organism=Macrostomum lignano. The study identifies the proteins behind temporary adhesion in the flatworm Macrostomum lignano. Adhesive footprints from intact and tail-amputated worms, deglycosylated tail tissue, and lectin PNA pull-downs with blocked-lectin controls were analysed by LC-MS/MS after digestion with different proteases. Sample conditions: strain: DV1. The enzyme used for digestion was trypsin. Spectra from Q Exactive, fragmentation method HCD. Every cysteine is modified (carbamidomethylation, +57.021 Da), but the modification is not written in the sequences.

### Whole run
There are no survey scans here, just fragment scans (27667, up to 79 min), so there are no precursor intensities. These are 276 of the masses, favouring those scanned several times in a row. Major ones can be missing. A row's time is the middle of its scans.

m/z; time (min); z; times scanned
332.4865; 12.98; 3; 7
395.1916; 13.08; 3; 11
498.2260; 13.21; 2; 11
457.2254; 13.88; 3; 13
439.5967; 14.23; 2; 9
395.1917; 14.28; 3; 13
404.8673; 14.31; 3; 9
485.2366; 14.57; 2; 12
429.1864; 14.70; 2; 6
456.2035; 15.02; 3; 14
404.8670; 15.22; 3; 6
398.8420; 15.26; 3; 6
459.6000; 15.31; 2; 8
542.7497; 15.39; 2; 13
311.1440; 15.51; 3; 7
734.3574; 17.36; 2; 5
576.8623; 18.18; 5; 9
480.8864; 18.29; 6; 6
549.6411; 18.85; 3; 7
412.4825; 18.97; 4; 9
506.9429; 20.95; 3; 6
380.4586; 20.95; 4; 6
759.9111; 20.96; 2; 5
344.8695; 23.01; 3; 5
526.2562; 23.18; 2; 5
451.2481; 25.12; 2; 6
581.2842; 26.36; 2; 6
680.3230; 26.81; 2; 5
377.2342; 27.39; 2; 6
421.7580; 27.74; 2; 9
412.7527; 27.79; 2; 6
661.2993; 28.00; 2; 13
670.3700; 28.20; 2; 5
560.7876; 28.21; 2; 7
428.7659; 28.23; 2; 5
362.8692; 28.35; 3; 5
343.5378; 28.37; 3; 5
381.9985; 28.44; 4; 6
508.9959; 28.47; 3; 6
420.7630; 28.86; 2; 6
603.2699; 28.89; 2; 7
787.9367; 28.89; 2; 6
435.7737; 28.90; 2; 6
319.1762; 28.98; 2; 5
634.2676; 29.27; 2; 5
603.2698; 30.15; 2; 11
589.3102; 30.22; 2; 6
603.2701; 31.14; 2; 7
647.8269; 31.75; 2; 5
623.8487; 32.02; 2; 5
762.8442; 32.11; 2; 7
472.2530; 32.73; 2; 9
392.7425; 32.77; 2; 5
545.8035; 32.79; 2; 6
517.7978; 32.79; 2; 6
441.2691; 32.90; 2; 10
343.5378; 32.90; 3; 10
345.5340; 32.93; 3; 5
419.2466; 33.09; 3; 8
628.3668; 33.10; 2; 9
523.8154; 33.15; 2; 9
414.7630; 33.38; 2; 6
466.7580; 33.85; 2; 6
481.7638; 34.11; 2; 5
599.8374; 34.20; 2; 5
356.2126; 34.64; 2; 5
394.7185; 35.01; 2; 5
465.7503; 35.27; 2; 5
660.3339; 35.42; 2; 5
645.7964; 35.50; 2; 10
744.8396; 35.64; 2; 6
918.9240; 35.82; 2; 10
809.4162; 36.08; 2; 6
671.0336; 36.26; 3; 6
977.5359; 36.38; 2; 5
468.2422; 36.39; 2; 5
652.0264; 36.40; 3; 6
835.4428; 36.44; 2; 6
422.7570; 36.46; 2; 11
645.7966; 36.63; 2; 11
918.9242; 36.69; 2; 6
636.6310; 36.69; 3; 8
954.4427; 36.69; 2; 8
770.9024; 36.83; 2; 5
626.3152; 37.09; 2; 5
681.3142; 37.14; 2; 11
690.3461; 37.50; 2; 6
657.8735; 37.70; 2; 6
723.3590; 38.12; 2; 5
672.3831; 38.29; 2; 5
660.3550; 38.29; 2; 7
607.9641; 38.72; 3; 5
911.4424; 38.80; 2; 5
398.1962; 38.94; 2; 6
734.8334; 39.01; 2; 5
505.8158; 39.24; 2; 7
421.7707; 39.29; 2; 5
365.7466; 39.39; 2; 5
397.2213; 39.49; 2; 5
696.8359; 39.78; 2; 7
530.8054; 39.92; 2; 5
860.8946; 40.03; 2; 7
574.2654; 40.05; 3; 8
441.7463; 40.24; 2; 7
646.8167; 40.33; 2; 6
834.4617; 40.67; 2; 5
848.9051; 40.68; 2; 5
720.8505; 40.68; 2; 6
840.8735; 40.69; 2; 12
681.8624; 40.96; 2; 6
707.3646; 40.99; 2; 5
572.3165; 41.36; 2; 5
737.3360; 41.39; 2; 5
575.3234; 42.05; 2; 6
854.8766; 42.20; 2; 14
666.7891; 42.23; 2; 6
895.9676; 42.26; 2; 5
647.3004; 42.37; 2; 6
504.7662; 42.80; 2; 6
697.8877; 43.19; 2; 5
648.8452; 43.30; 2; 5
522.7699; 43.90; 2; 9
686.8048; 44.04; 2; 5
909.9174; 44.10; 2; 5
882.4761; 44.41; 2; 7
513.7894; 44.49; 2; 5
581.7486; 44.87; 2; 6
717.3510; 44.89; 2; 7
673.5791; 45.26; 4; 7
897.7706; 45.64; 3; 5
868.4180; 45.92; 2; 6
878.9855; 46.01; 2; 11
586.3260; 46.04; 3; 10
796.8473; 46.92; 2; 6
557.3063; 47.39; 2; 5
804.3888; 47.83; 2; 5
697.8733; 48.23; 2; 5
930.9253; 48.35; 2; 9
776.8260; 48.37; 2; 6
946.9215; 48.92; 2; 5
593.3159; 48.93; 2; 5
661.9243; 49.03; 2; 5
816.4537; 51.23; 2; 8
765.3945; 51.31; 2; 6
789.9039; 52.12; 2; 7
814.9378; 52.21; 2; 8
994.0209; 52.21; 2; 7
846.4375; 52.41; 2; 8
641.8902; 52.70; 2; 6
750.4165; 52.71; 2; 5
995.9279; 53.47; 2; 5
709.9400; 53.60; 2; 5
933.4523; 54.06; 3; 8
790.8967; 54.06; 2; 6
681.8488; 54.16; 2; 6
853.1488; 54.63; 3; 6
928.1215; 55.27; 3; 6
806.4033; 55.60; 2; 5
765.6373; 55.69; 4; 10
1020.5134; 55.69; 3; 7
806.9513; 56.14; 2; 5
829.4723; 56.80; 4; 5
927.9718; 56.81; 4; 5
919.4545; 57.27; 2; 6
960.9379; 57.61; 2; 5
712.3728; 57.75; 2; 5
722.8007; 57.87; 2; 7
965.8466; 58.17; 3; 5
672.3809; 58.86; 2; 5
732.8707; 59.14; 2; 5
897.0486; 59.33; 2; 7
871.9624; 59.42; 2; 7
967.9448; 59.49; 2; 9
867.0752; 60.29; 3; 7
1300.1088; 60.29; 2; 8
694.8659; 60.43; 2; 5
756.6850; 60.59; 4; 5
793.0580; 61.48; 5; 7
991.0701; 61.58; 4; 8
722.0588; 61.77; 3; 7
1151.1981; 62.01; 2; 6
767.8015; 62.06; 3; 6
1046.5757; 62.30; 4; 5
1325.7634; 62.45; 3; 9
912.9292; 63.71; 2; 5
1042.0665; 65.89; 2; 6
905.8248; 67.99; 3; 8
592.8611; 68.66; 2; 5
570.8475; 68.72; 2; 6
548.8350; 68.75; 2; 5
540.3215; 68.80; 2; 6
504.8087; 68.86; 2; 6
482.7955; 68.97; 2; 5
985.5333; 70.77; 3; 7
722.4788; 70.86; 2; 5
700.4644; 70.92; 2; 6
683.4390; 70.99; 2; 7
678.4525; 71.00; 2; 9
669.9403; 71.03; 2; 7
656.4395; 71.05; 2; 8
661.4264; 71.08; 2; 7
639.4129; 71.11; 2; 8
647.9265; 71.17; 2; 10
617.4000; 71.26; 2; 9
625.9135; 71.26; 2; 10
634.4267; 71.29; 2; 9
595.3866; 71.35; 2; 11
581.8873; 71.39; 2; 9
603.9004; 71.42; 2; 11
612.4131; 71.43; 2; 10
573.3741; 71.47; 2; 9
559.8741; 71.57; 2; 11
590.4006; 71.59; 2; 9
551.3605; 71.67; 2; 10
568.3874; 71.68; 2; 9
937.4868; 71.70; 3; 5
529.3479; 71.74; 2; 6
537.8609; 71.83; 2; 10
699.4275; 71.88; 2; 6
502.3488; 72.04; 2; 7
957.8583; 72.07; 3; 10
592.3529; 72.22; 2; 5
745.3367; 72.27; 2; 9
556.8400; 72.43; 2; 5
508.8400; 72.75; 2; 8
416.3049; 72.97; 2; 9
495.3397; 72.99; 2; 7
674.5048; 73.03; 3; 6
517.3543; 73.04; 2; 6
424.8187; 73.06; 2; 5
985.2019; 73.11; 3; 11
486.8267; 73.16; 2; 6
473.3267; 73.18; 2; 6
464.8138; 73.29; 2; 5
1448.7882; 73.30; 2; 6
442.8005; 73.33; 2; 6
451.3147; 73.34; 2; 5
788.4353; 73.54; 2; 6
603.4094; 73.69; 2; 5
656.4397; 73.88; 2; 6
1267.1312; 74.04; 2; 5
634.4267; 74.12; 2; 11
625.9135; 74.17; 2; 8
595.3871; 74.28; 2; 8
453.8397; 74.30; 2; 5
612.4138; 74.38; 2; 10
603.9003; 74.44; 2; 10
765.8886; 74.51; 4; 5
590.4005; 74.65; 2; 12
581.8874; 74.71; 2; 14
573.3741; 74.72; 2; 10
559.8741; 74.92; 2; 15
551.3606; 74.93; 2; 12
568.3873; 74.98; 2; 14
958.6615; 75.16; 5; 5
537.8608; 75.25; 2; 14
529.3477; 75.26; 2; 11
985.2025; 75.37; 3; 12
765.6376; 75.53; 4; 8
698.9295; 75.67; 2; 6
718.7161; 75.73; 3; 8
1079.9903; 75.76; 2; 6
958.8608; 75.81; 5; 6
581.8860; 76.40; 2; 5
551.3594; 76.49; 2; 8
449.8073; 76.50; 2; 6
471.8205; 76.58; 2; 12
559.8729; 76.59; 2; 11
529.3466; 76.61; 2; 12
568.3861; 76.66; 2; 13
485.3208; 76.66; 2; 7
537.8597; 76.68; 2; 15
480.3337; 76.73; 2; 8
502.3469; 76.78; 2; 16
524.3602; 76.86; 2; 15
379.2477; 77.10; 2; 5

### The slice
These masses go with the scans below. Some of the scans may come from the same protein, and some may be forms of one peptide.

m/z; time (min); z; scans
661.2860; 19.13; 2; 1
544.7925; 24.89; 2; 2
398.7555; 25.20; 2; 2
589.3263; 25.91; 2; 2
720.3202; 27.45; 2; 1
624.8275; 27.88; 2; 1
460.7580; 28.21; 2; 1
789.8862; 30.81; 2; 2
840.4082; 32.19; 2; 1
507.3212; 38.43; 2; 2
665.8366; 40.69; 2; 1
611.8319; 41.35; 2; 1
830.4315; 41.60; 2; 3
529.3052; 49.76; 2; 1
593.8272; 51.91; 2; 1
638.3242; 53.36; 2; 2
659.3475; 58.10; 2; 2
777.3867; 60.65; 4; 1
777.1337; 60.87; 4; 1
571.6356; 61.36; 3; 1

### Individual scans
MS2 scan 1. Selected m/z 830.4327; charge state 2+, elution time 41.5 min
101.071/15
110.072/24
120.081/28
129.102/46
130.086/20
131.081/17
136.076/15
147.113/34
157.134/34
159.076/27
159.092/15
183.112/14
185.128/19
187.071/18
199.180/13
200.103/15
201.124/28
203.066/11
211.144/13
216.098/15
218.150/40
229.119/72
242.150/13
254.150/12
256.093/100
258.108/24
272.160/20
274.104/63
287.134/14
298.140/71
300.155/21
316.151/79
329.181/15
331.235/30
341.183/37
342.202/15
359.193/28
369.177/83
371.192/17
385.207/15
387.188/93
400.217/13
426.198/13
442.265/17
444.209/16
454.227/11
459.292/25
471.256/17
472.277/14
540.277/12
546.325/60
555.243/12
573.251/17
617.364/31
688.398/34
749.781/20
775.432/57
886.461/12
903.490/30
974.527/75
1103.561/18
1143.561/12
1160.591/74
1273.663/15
Ranking:
#1 IDSALGEAQSAASQLAK (99%)
Protein: Receptor expression-enhancing protein (A0A1I8HXC2)
Ion assignments:
* 101.071 = immonium Q
* 129.102 = y1-18
* 130.086 = y1-17
* 131.081 = SA-28 internal
* 147.113 = y1
* 157.134 = AL-28 internal
* 159.076 = SA internal
* 185.128 = AL internal
* 187.071 = GE internal
* 200.103 = AQ internal
* 201.124 = a2
* 203.066 = DS internal
* 216.098 = QS internal
* 218.150 = y2
* 229.119 = b2
* 242.150 = QL internal
* 254.150 = SAL-18 internal
* 256.093 = DSA-18 internal
* 258.108 = GEA internal
* 272.160 = SAL internal
* 274.104 = DSA internal
* 287.134 = AQS internal
* 298.140 = b3-18
* 300.155 = LGE internal
* 316.151 = b3
* 329.181 = SQL internal
* 331.235 = y3
* 359.193 = a4
* 369.177 = b4-18
* 371.192 = ALGE internal
* 387.188 = b4
* 400.217 = ASQL internal
* 442.265 = y4-17
* 459.292 = y4
* 546.325 = y5
* 617.364 = y6
* 688.398 = y7
* 775.432 = y8
* 886.461 = y9-17
* 903.490 = y9
* 974.527 = y10
* 1103.561 = y11
* 1143.561 = y12-17
* 1160.591 = y12
* 1273.663 = y13

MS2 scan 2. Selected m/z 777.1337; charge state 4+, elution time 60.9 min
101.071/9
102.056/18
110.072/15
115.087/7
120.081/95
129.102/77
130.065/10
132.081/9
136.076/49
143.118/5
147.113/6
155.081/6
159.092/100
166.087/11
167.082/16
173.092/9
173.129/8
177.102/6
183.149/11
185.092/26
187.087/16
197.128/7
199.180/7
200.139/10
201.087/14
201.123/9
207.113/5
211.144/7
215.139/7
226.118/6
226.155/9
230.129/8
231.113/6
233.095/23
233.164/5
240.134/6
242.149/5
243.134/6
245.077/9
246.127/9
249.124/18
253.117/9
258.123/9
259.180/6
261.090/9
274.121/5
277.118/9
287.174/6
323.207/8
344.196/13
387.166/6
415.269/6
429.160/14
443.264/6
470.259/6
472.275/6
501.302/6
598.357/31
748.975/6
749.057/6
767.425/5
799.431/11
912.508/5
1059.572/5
Ranking:
#1 EMWAEFEDEIEAKPLLDFISNPPKEK (90%)
Protein: Thioredoxin domain-containing protein (A0A1I8J861)
Ion assignments:
* 102.056 = a1
* 120.081 = immonium F
* 129.102 = y1-18
* 147.113 = y1
* 159.092 = immonium W
* 233.095 = a2
* 242.149 = y4-18^2
* 261.090 = b2
* 323.207 = PPK internal
* 387.166 = WAE internal
* 429.160 = b3-18
* 501.302 = y4
* 598.357 = y5
* 799.431 = y7
* 912.508 = y8
* 1059.572 = y9

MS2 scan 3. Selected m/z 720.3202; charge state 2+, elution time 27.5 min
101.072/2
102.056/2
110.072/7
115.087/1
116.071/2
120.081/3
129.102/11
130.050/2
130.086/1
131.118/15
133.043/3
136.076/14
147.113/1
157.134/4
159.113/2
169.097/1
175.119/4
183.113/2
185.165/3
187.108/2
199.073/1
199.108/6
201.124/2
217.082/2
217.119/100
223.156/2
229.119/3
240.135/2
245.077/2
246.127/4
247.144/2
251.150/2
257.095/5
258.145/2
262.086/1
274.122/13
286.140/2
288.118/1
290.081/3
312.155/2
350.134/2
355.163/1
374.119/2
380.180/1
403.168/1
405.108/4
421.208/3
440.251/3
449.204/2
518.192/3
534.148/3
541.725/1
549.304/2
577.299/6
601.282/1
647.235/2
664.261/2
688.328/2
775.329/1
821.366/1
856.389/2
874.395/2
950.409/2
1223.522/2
Ranking:
#1 LCEDEKVEGYPT (99%)
Protein: Thioredoxin domain-containing protein (A0A1I8J861)
Ion assignments:
* 102.056 = y1-18
* 133.043 = immonium C(cam)
* 136.076 = immonium Y
* 199.108 = y2-18
* 201.124 = VE-28 internal
* 217.082 = ED-28 internal
* 217.119 = y2
* 229.119 = VE internal
* 240.135 = EK-18 internal
* 245.077 = ED internal
* 246.127 = a2
* 258.145 = EK internal
* 262.086 = CE-28 internal
* 274.122 = b2
* 286.140 = VEG internal
* 290.081 = CE internal
* 350.134 = EGY internal
* 374.119 = EDE internal
* 380.180 = y3
* 403.168 = b3
* 405.108 = CED internal
* 449.204 = VEGY internal
* 518.192 = b4
* 534.148 = CEDE internal
* 647.235 = b5
* 775.329 = b6
* 856.389 = b7-18
* 874.395 = b7
* 1223.522 = b10

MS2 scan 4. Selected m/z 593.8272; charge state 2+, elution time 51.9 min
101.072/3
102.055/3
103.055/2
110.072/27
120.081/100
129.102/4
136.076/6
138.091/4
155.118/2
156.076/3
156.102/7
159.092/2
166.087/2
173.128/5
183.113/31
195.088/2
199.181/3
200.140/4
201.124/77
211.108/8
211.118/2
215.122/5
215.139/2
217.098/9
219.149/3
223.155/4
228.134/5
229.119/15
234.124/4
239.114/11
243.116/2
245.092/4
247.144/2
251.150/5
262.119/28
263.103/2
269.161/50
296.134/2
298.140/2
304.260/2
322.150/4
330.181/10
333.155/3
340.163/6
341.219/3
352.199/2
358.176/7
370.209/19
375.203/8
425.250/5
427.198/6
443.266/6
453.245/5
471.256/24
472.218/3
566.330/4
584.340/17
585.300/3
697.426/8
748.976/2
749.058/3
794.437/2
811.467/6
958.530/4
Ranking:
#1 EVFNLLTTHI (99%)
Protein: WSC domain-containing protein (BOX15_Mlig011934g4, A0A267GGD4)
Ion assignments:
* 102.055 = a1
* 110.072 = immonium H
* 120.081 = immonium F
* 200.140 = NL-28 internal
* 201.124 = a2
* 211.108 = b2-18
* 211.118 = TH-28 internal
* 215.139 = LT internal
* 219.149 = VF-28 internal
* 228.134 = NL internal
* 229.119 = b2
* 234.124 = FN-28 internal
* 239.114 = TH internal
* 247.144 = VF internal
* 251.150 = y2-18
* 262.119 = FN internal
* 269.161 = y2
* 322.150 = TTH-18 internal
* 340.163 = TTH internal
* 341.219 = NLL internal
* 352.199 = y3-18
* 358.176 = b3-18
* 370.209 = y3
* 375.203 = FNL internal
* 453.245 = y4-18
* 471.256 = y4
* 472.218 = b4-18
* 566.330 = y5-18
* 584.340 = y5
* 585.300 = b5-18
* 697.426 = y6
* 794.437 = y7-17
* 811.467 = y7
* 958.530 = y8

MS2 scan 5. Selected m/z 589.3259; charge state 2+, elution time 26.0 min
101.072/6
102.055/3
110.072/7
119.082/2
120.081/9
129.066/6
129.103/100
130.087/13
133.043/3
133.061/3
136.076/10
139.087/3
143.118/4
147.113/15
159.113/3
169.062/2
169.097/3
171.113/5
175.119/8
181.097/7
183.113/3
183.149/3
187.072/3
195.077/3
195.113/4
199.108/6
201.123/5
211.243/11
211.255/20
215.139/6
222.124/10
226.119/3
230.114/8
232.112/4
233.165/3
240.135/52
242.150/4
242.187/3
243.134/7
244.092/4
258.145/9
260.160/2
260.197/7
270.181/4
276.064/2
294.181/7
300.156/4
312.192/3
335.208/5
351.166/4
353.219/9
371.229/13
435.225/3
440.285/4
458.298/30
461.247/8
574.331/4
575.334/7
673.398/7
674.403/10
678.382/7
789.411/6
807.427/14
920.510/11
Ranking:
#1 EKIEGYPTIK (99%)
Protein: Thioredoxin domain-containing protein (A0A1I8J861)
Ion assignments:
* 102.055 = a1
* 129.103 = y1-18
* 130.087 = y1-17
* 136.076 = immonium Y
* 147.113 = y1
* 240.135 = b2-18
* 242.187 = y2-18
* 258.145 = b2
* 260.197 = y2
* 294.181 = PTI-18 internal
* 300.156 = IEG internal
* 312.192 = PTI internal
* 353.219 = b3-18
* 371.229 = b3
* 440.285 = y4-18
* 458.298 = y4
* 678.382 = y6
* 789.411 = y7-18
* 807.427 = y7
* 920.510 = y8

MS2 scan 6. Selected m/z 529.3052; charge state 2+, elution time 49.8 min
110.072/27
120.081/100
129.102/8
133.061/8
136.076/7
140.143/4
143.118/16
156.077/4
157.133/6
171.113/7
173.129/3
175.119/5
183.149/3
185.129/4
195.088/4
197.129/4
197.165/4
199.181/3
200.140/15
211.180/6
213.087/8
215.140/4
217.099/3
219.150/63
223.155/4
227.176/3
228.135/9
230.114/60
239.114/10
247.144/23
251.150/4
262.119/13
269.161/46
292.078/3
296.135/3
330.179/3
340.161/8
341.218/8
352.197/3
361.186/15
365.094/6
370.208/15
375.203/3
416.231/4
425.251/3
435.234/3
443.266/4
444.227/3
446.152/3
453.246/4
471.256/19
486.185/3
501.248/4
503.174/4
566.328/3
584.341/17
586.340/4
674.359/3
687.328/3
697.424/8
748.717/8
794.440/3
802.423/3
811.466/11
Against scan 4, the neutral mass is about 129.04 Da lighter. The peaks in common include that scan's y2, y3, y4, y5, y6 and y7.
Ranking:
#1 VFNLLTTHI (99%)
Protein: WSC domain-containing protein (BOX15_Mlig011934g4, A0A267GGD4)
Ion assignments:
* 110.072 = immonium H
* 120.081 = immonium F
* 197.129 = LT-18 internal
* 199.181 = LL-28 internal
* 200.140 = NL-28 internal
* 215.140 = LT internal
* 219.150 = a2
* 227.176 = LL internal
* 228.135 = NL internal
* 239.114 = TH internal
* 247.144 = b2
* 251.150 = y2-18
* 262.119 = FN internal
* 269.161 = y2
* 340.161 = TTH internal
* 341.218 = NLL internal
* 352.197 = y3-18
* 361.186 = b3
* 370.208 = y3
* 375.203 = FNL internal
* 453.246 = y4-18
* 471.256 = y4
* 566.328 = y5-18
* 584.341 = y5
* 697.424 = y6
* 794.440 = y7-17
* 811.466 = y7

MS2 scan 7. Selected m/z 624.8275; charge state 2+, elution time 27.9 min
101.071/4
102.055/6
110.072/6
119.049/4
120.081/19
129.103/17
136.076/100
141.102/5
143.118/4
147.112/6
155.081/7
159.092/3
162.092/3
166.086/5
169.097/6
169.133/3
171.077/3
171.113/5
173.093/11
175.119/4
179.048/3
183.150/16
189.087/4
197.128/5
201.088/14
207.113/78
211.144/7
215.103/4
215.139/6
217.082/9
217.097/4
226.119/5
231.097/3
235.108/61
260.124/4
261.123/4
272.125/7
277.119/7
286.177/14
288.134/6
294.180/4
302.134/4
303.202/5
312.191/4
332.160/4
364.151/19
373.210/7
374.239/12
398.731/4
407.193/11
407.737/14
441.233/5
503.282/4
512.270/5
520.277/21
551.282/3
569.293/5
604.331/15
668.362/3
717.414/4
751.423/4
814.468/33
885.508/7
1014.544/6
Ranking:
#1 YAEAPITEAGVK (99%)
Protein: Thioredoxin domain-containing protein (A0A1I8J861)
Ion assignments:
* 102.055 = immonium E
* 129.103 = y1-18
* 136.076 = immonium Y
* 141.102 = AP-28 internal
* 147.112 = y1
* 169.097 = AP internal
* 173.093 = AE-28 internal
* 183.150 = PI-28 internal
* 197.128 = IT-18 internal
* 201.088 = AE internal
* 207.113 = a2
* 211.144 = PI internal
* 215.139 = IT internal
* 217.097 = b2-18
* 231.097 = TE internal
* 235.108 = b2
* 272.125 = AEA internal
* 286.177 = y3-17
* 294.180 = PIT-18 internal
* 302.134 = TEA internal
* 303.202 = y3
* 312.191 = PIT internal
* 364.151 = b3
* 374.239 = y4
* 398.731 = y8-18^2
* 407.737 = y8^2
* 441.233 = PITE internal
* 503.282 = y5
* 512.270 = PITEA internal
* 569.293 = PITEAG internal
* 604.331 = y6
* 717.414 = y7
* 814.468 = y8
* 885.508 = y9
* 1014.544 = y10

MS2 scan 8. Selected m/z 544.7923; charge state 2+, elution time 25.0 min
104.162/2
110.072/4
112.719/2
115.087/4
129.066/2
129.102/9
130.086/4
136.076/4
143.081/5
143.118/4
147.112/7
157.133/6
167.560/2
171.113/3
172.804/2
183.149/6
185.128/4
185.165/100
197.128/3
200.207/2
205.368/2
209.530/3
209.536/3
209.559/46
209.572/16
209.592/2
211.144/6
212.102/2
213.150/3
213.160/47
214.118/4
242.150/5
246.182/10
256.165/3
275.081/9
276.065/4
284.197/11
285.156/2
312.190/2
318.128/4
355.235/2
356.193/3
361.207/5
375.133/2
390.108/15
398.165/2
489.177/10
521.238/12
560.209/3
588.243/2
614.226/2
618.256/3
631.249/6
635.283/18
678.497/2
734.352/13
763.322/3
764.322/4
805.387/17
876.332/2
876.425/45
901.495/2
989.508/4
Ranking:
#1 VLAAVNCDVK (99%)
Protein: Thioredoxin domain-containing protein (A0A1I8J861)
Ion assignments:
* 115.087 = AA-28 internal
* 129.102 = y1-18
* 130.086 = y1-17
* 143.081 = AA internal
* 143.118 = AV-28 internal
* 147.112 = y1
* 157.133 = LA-28 internal
* 171.113 = AV internal
* 185.128 = LA internal
* 185.165 = a2
* 213.160 = b2
* 214.118 = VN internal
* 242.150 = AAV internal
* 246.182 = y2
* 256.165 = LAA internal
* 275.081 = NC internal
* 276.065 = CD internal
* 284.197 = b3
* 285.156 = AVN internal
* 355.235 = b4
* 356.193 = AAVN internal
* 361.207 = y3
* 375.133 = CDV internal
* 390.108 = NCD internal
* 489.177 = VNCD internal
* 521.238 = y4
* 618.256 = y5-17
* 635.283 = y5
* 734.352 = y6
* 805.387 = y7
* 876.425 = y8
* 989.508 = y9

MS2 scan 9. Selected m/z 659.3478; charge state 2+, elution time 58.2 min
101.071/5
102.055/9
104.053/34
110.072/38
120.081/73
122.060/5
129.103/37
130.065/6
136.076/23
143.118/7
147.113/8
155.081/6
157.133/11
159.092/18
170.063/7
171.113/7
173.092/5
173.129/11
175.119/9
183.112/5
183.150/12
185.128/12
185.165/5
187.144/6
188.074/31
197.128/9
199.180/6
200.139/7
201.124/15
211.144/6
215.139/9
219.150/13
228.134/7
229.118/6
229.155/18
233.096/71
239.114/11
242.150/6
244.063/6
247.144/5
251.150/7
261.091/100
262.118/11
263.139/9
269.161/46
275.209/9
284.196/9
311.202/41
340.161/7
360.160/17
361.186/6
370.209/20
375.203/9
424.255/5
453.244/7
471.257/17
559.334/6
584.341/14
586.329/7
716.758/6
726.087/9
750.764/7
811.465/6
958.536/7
Against scan 4, the neutral mass is about 131.04 Da heavier. Recurring here: that scan's y2, y3, y4, y5, y7 and y8. Shifted by that mass: scan 4's b2 to 360.160 (b3 here).
Ranking:
#1 MEVFNLLTTHI (99%)
Protein: WSC domain-containing protein (BOX15_Mlig011934g4, A0A267GGD4)
Ion assignments:
* 102.055 = immonium E
* 104.053 = immonium M
* 110.072 = immonium H
* 120.081 = immonium F
* 187.144 = LT-28 internal
* 197.128 = LT-18 internal
* 200.139 = NL-28 internal
* 201.124 = EV-28 internal
* 215.139 = LT internal
* 219.150 = VF-28 internal
* 228.134 = NL internal
* 229.118 = EV internal
* 233.096 = a2
* 239.114 = TH internal
* 247.144 = VF internal
* 251.150 = y2-18
* 261.091 = b2
* 262.118 = FN internal
* 269.161 = y2
* 340.161 = TTH internal
* 360.160 = b3
* 361.186 = VFN internal
* 370.209 = y3
* 375.203 = FNL internal
* 453.244 = y4-18
* 471.257 = y4
* 584.341 = y5
* 811.465 = y7
* 958.536 = y8

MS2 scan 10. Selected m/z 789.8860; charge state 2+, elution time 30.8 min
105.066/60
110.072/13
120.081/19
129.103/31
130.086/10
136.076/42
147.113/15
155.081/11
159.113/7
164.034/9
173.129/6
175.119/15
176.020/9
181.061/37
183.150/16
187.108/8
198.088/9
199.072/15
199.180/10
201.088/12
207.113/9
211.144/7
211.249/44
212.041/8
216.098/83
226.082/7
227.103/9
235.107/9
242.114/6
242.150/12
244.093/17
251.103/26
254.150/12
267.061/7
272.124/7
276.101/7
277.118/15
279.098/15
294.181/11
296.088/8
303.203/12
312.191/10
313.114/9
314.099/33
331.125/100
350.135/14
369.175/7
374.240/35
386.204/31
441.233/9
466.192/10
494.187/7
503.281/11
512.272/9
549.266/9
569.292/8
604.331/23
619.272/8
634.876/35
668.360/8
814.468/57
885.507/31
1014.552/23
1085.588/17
Compared with scan 7, this peptide measures about 330.12 Da heavier. Shared peaks include scan 7's y1, y3, y4, y5, y6, y8, y9 and y10.
Ranking:
#1 SQDYAEAPITEAGVK (99%)
Protein: Thioredoxin domain-containing protein (A0A1I8J861)
Ion assignments:
* 129.103 = y1-18
* 130.086 = y1-17
* 136.076 = immonium Y
* 147.113 = y1
* 183.150 = PI-28 internal
* 198.088 = b2-18
* 199.072 = b2-17
* 201.088 = AE internal
* 207.113 = YA-28 internal
* 211.144 = PI internal
* 216.098 = b2
* 235.107 = YA internal
* 244.093 = QD internal
* 251.103 = DY-28 internal
* 272.124 = AEA internal
* 279.098 = DY internal
* 294.181 = PIT-18 internal
* 303.203 = y3
* 312.191 = PIT internal
* 313.114 = b3-18
* 314.099 = b3-17
* 331.125 = b3
* 350.135 = DYA internal
* 369.175 = AEAP internal
* 374.240 = y4
* 441.233 = PITE internal
* 466.192 = a4
* 494.187 = b4
* 503.281 = y5
* 512.272 = PITEA internal
* 569.292 = PITEAG internal
* 604.331 = y6
* 814.468 = y8
* 885.507 = y9
* 1014.552 = y10
* 1085.588 = y11

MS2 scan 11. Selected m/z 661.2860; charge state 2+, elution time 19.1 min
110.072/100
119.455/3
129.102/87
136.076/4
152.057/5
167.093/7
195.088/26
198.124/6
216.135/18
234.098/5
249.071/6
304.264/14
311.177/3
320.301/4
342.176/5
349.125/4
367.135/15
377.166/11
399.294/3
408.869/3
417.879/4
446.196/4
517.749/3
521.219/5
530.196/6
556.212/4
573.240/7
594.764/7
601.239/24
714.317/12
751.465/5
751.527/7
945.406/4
Ranking:
#1 HGGDYALSGSKDD (99%)
Protein: Receptor expression-enhancing protein (A0A1I8HXC2)
Ion assignments:
* 110.072 = immonium H
* 136.076 = immonium Y
* 167.093 = a2
* 195.088 = b2
* 198.124 = SK-18 internal
* 216.135 = SK internal
* 234.098 = b3-18
* 249.071 = y2
* 349.125 = b4-18
* 367.135 = b4
* 377.166 = y3
* 521.219 = y5
* 530.196 = b5
* 573.240 = a6
* 594.764 = b12^2
* 601.239 = b6
* 714.317 = b7
* 945.406 = b10

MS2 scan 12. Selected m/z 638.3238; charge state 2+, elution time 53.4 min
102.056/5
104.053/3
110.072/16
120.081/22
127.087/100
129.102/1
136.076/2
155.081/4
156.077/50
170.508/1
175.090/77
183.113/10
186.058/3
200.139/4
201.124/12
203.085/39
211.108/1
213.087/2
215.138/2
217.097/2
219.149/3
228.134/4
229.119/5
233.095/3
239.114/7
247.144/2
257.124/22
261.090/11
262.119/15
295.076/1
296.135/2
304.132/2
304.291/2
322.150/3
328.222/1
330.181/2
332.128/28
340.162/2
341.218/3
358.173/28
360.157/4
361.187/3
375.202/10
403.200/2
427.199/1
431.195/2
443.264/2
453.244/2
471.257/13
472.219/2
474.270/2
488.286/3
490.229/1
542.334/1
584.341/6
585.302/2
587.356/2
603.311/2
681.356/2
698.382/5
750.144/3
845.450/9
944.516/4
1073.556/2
Ranking:
#1 AMEVFNLLTTH (99%)
Protein: WSC domain-containing protein (BOX15_Mlig011934g4, A0A267GGD4)
Ion assignments:
* 102.056 = immonium E
* 104.053 = immonium M
* 110.072 = immonium H
* 120.081 = immonium F
* 156.077 = y1
* 175.090 = a2
* 200.139 = NL-28 internal
* 201.124 = EV-28 internal
* 203.085 = b2
* 211.108 = EV-18 internal
* 215.138 = LT internal
* 219.149 = VF-28 internal
* 228.134 = NL internal
* 229.119 = EV internal
* 233.095 = ME-28 internal
* 239.114 = y2-18
* 247.144 = VF internal
* 257.124 = y2
* 261.090 = ME internal
* 262.119 = FN internal
* 304.132 = a3
* 328.222 = LLT internal
* 332.128 = b3
* 340.162 = y3-18
* 341.218 = NLL internal
* 358.173 = y3
* 360.157 = MEV internal
* 361.187 = VFN internal
* 375.202 = FNL internal
* 403.200 = a4
* 431.195 = b4
* 453.244 = y4-18
* 471.257 = y4
* 474.270 = VFNL internal
* 488.286 = FNLL internal
* 490.229 = EVFN internal
* 584.341 = y5
* 681.356 = y6-17
* 698.382 = y6
* 845.450 = y7
* 944.516 = y8
* 1073.556 = y9

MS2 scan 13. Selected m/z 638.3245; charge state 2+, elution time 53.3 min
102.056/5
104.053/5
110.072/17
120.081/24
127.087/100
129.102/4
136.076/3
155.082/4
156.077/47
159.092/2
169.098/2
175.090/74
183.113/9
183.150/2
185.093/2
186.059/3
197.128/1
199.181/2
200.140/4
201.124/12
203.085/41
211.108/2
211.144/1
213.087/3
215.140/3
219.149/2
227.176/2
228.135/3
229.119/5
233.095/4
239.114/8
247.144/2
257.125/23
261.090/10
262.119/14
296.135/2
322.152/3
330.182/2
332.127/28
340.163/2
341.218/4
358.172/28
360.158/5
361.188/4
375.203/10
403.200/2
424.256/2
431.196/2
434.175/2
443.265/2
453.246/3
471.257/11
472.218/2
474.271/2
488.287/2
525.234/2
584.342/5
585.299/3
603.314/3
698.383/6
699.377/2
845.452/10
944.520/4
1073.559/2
Same precursor as scan 12 and at about the same time. Recurring here: scan 12's y2, y3, y4, y5, y6, y7, y8 and y9.
Ranking:
#1 AMEVFNLLTTH (99%)
Protein: WSC domain-containing protein (BOX15_Mlig011934g4, A0A267GGD4)
Ion assignments:
* 102.056 = immonium E
* 104.053 = immonium M
* 110.072 = immonium H
* 120.081 = immonium F
* 156.077 = y1
* 175.090 = a2
* 197.128 = LT-18 internal
* 199.181 = LL-28 internal
* 200.140 = NL-28 internal
* 201.124 = EV-28 internal
* 203.085 = b2
* 211.108 = EV-18 internal
* 215.140 = LT internal
* 219.149 = VF-28 internal
* 227.176 = LL internal
* 228.135 = NL internal
* 229.119 = EV internal
* 233.095 = ME-28 internal
* 239.114 = y2-18
* 247.144 = VF internal
* 257.125 = y2
* 261.090 = ME internal
* 262.119 = FN internal
* 332.127 = b3
* 340.163 = y3-18
* 341.218 = NLL internal
* 358.172 = y3
* 360.158 = MEV internal
* 361.188 = VFN internal
* 375.203 = FNL internal
* 403.200 = a4
* 431.196 = b4
* 453.246 = y4-18
* 471.257 = y4
* 474.271 = VFNL internal
* 488.287 = FNLL internal
* 584.342 = y5
* 698.383 = y6
* 845.452 = y7
* 944.520 = y8
* 1073.559 = y9

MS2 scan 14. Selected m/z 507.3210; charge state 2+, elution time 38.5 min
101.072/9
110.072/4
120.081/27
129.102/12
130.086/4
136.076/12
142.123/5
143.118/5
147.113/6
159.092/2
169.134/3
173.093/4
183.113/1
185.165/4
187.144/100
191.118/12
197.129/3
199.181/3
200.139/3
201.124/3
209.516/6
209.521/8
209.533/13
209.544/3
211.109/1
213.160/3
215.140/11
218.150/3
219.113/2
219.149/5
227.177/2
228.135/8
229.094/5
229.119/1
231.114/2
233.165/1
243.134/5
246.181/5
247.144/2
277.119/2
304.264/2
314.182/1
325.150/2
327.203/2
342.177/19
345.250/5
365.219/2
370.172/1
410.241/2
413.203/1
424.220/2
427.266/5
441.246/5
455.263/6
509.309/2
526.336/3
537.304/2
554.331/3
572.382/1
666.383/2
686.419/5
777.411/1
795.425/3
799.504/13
Ranking:
#1 TILNNLVVK (99%)
Protein: Translocon-associated protein subunit beta (A0A1I8H153)
Ion assignments:
* 129.102 = y1-18
* 130.086 = y1-17
* 147.113 = y1
* 187.144 = a2
* 197.129 = b2-18
* 215.140 = b2
* 246.181 = y2
* 327.203 = NLV internal
* 342.177 = LNN internal
* 345.250 = y3
* 441.246 = NNLV internal
* 455.263 = ILNN internal
* 572.382 = y5
* 686.419 = y6
* 799.504 = y7

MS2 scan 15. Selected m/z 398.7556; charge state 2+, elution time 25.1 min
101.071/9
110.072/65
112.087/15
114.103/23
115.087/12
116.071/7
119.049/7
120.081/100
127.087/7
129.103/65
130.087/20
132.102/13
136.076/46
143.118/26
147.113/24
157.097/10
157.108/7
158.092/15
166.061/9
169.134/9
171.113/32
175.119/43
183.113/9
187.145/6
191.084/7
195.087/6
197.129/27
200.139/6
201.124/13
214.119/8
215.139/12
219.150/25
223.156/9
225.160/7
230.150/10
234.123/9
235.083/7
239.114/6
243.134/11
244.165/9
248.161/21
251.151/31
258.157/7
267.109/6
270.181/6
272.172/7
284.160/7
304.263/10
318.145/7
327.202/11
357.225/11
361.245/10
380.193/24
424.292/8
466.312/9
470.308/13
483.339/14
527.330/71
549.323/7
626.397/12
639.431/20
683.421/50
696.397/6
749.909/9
Ranking:
#1 LGVAALPR (65%)
Protein: Ig-like domain-containing protein (A0A1I8IKV2), if the peptide is right
Ion assignments:
* 112.087 = immonium R-17
* 143.118 = a2
* 157.108 = y1-18
* 158.092 = y1-17
* 171.113 = b2
* 175.119 = y1
* 270.181 = b3
* 272.172 = y2
* 527.330 = y5
* 626.397 = y6
* 683.421 = y7

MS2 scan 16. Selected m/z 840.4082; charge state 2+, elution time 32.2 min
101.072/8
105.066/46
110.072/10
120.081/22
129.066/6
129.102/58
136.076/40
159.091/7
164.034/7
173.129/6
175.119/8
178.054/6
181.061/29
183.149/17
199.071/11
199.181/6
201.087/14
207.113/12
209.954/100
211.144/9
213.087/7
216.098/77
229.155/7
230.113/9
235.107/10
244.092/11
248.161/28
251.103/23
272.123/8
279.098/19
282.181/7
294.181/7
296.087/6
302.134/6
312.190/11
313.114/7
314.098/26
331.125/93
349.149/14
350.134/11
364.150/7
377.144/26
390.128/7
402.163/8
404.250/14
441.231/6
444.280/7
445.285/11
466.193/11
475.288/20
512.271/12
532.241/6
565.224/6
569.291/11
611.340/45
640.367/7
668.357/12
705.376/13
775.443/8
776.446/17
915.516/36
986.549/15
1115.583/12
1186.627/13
Relative to scan 10, the neutral mass is about 101.04 Da heavier. Shared peaks include scan 10's b2 and b3. Shifted by that mass: scan 10's y1 to 248.161 (y2 here), y3 to 404.250 (y4 here), y4 to 475.288 (y5 here), y6 to 705.376 (y7 here), y8 to 915.516 (y9 here).
Ranking:
#1 SQDYAEAPITEAGVKT (99%)
Protein: Thioredoxin domain-containing protein (A0A1I8J861)
Ion assignments:
* 101.072 = immonium Q
* 136.076 = immonium Y
* 199.071 = b2-17
* 216.098 = b2
* 248.161 = y2
* 272.123 = AEA internal
* 282.181 = API internal
* 294.181 = PIT-18 internal
* 302.134 = TEA internal
* 312.190 = PIT internal
* 313.114 = b3-18
* 314.098 = b3-17
* 331.125 = b3
* 350.134 = DYA internal
* 364.150 = YAE internal
* 404.250 = y4
* 441.231 = PITE internal
* 475.288 = y5
* 512.271 = PITEA internal
* 565.224 = b5
* 569.291 = PITEAG internal
* 705.376 = y7
* 915.516 = y9
* 986.549 = y10
* 1115.583 = y11
* 1186.627 = y12

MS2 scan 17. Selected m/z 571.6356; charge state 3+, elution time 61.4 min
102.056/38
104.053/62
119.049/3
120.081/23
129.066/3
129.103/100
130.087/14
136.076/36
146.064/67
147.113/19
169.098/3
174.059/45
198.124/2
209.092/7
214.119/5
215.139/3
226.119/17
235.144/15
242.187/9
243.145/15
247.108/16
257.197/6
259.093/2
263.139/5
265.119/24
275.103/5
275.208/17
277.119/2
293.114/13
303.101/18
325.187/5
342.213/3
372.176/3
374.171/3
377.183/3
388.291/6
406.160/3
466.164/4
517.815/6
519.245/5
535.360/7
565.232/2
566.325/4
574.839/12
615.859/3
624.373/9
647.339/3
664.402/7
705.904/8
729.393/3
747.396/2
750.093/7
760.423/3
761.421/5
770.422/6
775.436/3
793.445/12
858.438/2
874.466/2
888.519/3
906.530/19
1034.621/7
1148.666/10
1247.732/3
Ranking:
#1 (ac)-MEYVNKLEEFLKK (99%)
Protein: Receptor expression-enhancing protein (A0A1I8HXC2)
Ion assignments:
* 102.056 = immonium E
* 104.053 = immonium M
* 120.081 = immonium F
* 129.103 = y1-18
* 130.087 = y1-17
* 136.076 = immonium Y
* 146.064 = a1
* 147.113 = y1
* 174.059 = b1
* 214.119 = VN internal
* 235.144 = YV-28 internal
* 242.187 = KL internal
* 243.145 = NK internal
* 257.197 = y2-18
* 259.093 = EE internal
* 263.139 = YV internal
* 265.119 = EY-28 internal
* 275.103 = a2
* 275.208 = y2
* 277.119 = EF internal
* 293.114 = EY internal
* 303.101 = b2
* 342.213 = VNK internal
* 372.176 = LEE internal
* 377.183 = YVN internal
* 388.291 = y3
* 406.160 = EEF internal
* 466.164 = b3
* 517.815 = y8^2
* 519.245 = LEEF internal
* 535.360 = y4
* 565.232 = b4
* 566.325 = y9-17^2
* 574.839 = y9^2
* 615.859 = y10-17^2
* 624.373 = y10^2
* 664.402 = y5
* 705.904 = y11^2
* 761.421 = y12-18^2
* 770.422 = y12^2
* 775.436 = y6-18
* 793.445 = y6
* 888.519 = y7-18
* 906.530 = y7
* 1034.621 = y8
* 1148.666 = y9
* 1247.732 = y10

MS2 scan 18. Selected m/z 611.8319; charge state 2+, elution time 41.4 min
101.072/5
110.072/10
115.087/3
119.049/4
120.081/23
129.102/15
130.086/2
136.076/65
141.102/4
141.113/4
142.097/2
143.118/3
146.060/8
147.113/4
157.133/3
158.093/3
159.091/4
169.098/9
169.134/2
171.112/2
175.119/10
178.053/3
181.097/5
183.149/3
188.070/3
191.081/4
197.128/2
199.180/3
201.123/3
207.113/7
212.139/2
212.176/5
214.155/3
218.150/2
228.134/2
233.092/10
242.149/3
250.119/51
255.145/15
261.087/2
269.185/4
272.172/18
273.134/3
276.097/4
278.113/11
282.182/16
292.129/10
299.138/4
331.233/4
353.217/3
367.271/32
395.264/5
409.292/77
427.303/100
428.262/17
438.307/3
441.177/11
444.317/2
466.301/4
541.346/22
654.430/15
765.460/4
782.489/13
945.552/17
Ranking:
#1 NYYQILGVPR (99%)
Protein: J domain-containing protein (A0A1I8GA67)
Ion assignments:
* 101.072 = immonium Q
* 136.076 = immonium Y
* 158.093 = y1-17
* 175.119 = y1
* 250.119 = a2
* 255.145 = y2-17
* 261.087 = b2-17
* 272.172 = y2
* 278.113 = b2
* 428.262 = y4
* 441.177 = b3
* 541.346 = y5
* 654.430 = y6
* 765.460 = y7-17
* 782.489 = y7
* 945.552 = y8

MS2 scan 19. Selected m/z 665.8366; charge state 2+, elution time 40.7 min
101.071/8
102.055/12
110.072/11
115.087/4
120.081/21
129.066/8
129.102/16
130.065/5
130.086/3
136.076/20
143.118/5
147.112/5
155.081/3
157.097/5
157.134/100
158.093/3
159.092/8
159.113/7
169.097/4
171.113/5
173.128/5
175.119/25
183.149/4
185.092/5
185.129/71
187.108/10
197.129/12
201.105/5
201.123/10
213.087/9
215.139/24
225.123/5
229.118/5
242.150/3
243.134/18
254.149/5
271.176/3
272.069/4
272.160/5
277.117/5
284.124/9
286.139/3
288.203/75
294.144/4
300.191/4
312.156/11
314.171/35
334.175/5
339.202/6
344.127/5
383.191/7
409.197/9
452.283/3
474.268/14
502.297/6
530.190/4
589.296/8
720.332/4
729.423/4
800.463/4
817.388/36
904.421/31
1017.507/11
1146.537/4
Ranking:
#1 ALEISPMDADLR (99%)
Protein: J domain-containing protein (A0A1I8GA67)
Ion assignments:
* 102.055 = immonium E
* 157.097 = SP-28 internal
* 157.134 = a2
* 158.093 = y1-17
* 173.128 = IS-28 internal
* 175.119 = y1
* 185.092 = SP internal
* 185.129 = b2
* 201.123 = IS internal
* 215.139 = LE-28 internal
* 225.123 = LE-18 internal
* 229.118 = DL internal
* 243.134 = LE internal
* 271.176 = y2-17
* 288.203 = y2
* 314.171 = b3
* 344.127 = PMD internal
* 409.197 = y7^2
* 474.268 = y4
* 530.190 = PMDAD internal
* 589.296 = y5
* 720.332 = y6
* 817.388 = y7
* 904.421 = y8
* 1017.507 = y9
* 1146.537 = y10

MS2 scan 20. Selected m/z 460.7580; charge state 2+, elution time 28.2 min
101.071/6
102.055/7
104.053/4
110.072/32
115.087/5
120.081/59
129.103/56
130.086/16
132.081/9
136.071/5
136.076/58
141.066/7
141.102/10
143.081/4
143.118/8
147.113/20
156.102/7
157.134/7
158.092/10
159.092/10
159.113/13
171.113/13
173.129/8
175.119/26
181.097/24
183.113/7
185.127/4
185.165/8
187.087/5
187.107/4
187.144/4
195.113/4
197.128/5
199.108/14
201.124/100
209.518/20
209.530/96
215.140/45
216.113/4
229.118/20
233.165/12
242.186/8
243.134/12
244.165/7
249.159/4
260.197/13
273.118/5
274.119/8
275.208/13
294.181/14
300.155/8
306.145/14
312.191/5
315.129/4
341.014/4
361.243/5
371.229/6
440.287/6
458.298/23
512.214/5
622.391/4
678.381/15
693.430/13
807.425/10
Compared with scan 5, this peptide measures about 257.14 Da lighter. Recurring here: scan 5's y1, y2, y4, y6 and y7.
Ranking:
#1 IEGYPTIK (99%)
Protein: Thioredoxin domain-containing protein (A0A1I8J861)
Ion assignments:
* 102.055 = immonium E
* 129.103 = y1-18
* 130.086 = y1-17
* 136.076 = immonium Y
* 147.113 = y1
* 215.140 = a2
* 242.186 = y2-18
* 243.134 = b2
* 260.197 = y2
* 294.181 = PTI-18 internal
* 300.155 = b3
* 312.191 = PTI internal
* 361.243 = y3
* 440.287 = y4-18
* 458.298 = y4
* 678.381 = y6
* 807.425 = y7

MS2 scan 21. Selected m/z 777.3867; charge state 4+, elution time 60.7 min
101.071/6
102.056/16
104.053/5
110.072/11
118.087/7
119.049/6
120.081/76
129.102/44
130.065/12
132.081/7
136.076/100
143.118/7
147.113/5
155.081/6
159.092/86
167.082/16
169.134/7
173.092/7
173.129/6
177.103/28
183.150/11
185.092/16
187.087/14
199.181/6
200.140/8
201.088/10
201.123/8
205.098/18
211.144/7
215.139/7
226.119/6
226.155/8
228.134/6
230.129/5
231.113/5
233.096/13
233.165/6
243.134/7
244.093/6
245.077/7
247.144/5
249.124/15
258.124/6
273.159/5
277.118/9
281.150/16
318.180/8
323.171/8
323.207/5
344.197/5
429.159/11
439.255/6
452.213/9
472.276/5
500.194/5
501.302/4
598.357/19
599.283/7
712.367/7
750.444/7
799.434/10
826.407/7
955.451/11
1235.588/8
Ranking:
#1 EMWAEFEDEIEAKPLLDFISNPPKEK picked at isotope +1 (60%)
Protein: Thioredoxin domain-containing protein (A0A1I8J861), if the peptide is right
Ion assignments:
* 102.056 = a1
* 104.053 = immonium M
* 120.081 = immonium F
* 129.102 = y1-18
* 147.113 = y1
* 159.092 = immonium W
* 233.096 = a2
* 323.207 = PPK internal
* 429.159 = b3-18
* 439.255 = PLLD internal
* 500.194 = b4-18
* 501.302 = y4
* 598.357 = y5
* 799.434 = y7

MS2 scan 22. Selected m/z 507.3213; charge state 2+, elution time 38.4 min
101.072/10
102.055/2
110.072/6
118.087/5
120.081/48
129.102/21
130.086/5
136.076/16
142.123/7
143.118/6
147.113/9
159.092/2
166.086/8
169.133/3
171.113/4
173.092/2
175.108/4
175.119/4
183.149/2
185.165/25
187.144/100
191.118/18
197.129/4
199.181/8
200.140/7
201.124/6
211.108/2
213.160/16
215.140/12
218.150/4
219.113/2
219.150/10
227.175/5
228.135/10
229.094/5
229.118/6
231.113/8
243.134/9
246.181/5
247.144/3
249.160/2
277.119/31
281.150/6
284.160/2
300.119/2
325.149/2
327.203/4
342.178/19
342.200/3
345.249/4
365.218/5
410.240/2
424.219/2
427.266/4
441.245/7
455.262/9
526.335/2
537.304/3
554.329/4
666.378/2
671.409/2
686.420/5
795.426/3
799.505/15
The same precursor as scan 14 and at about the same time. Recurring here: that scan's b2, y1, y2, y3, y6 and y7.
Ranking:
#1 TILNNLVVK (99%)
Protein: Translocon-associated protein subunit beta (A0A1I8H153)
Ion assignments:
* 129.102 = y1-18
* 130.086 = y1-17
* 147.113 = y1
* 187.144 = a2
* 197.129 = b2-18
* 215.140 = b2
* 246.181 = y2
* 327.203 = NLV internal
* 342.178 = LNN internal
* 345.249 = y3
* 441.245 = NNLV internal
* 455.262 = ILNN internal
* 686.420 = y6
* 799.505 = y7

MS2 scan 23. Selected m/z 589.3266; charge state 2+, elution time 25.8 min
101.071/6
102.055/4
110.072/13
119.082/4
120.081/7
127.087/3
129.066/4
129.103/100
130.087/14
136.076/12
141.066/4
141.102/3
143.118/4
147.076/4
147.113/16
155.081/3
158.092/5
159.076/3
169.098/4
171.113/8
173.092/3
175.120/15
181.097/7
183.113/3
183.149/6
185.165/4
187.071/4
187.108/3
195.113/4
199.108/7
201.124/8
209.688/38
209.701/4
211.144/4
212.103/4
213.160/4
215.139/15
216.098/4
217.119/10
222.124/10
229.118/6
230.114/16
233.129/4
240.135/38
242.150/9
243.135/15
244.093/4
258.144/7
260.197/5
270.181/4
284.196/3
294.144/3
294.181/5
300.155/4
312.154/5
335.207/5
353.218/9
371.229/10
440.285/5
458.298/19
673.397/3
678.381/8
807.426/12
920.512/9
Same precursor as scan 5 and at about the same time. Shared peaks include that scan's b2, b3, y1, y2, y4, y6, y7 and y8.
Ranking:
#1 EKIEGYPTIK (99%)
Protein: Thioredoxin domain-containing protein (A0A1I8J861)
Ion assignments:
* 102.055 = a1
* 129.103 = y1-18
* 130.087 = y1-17
* 136.076 = immonium Y
* 147.113 = y1
* 240.135 = b2-18
* 258.144 = b2
* 260.197 = y2
* 300.155 = IEG internal
* 353.218 = b3-18
* 371.229 = b3
* 440.285 = y4-18
* 458.298 = y4
* 678.381 = y6
* 807.426 = y7
* 920.512 = y8

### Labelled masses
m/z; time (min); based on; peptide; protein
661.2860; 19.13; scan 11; HGGDYALSGSKDD; Receptor expression-enhancing protein (A0A1I8HXC2)
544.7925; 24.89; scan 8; VLAAVNCDVK; Thioredoxin domain-containing protein (A0A1I8J861)
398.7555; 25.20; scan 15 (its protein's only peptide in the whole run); LGVAALPR (uncertain); Ig-like domain-containing protein (A0A1I8IKV2), if the peptide is right (rests on one peptide)
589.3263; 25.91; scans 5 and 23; EKIEGYPTIK; Thioredoxin domain-containing protein (A0A1I8J861)
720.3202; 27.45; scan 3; LCEDEKVEGYPT; Thioredoxin domain-containing protein (A0A1I8J861)
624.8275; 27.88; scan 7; YAEAPITEAGVK; Thioredoxin domain-containing protein (A0A1I8J861)
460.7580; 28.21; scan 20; IEGYPTIK; Thioredoxin domain-containing protein (A0A1I8J861)
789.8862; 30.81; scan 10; SQDYAEAPITEAGVK; Thioredoxin domain-containing protein (A0A1I8J861)
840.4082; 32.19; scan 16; SQDYAEAPITEAGVKT; Thioredoxin domain-containing protein (A0A1I8J861)
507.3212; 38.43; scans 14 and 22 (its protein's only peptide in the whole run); TILNNLVVK; Translocon-associated protein subunit beta (A0A1I8H153) (rests on one peptide)
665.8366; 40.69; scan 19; ALEISPMDADLR; J domain-containing protein (A0A1I8GA67)
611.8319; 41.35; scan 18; NYYQILGVPR; J domain-containing protein (A0A1I8GA67)
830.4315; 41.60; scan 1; IDSALGEAQSAASQLAK; Receptor expression-enhancing protein (A0A1I8HXC2)
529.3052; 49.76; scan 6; VFNLLTTHI; WSC domain-containing protein (A0A267GGD4)
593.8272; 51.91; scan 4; EVFNLLTTHI; WSC domain-containing protein (A0A267GGD4)
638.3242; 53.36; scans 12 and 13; AMEVFNLLTTH; WSC domain-containing protein (A0A267GGD4)
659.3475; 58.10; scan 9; MEVFNLLTTHI; WSC domain-containing protein (A0A267GGD4)
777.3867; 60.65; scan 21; EMWAEFEDEIEAKPLLDFISNPPKEK picked at isotope +1 (uncertain); Thioredoxin domain-containing protein (A0A1I8J861), if the peptide is right
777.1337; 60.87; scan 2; EMWAEFEDEIEAKPLLDFISNPPKEK; Thioredoxin domain-containing protein (A0A1I8J861)
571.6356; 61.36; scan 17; (ac)-MEYVNKLEEFLKK; Receptor expression-enhancing protein (A0A1I8HXC2)

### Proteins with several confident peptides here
- Scans 1, 11 and 17: 3 peptides of Receptor expression-enhancing protein (A0A1I8HXC2). These scans cover residues 1-13, 150-166 and 175-187 of its 187 residues.
- Scans 2, 3, 5, 7, 8, 10, 16, 20 and 23: 8 peptides of Thioredoxin domain-containing protein (A0A1I8J861). These scans cover residues 95-104, 230-241, 249-274, 362-371 and 397-412 of its 427 residues. Scan 21 may belong here too.
- Scans 4, 6, 9, 12 and 13: 4 peptides of WSC domain-containing protein (BOX15_Mlig011934g4, A0A267GGD4). These scans cover residues 159-170 of its 170 residues.
- Scans 18 and 19: 2 peptides of J domain-containing protein (A0A1I8GA67). These scans cover residues 177-188 and 391-400 of its 547 residues.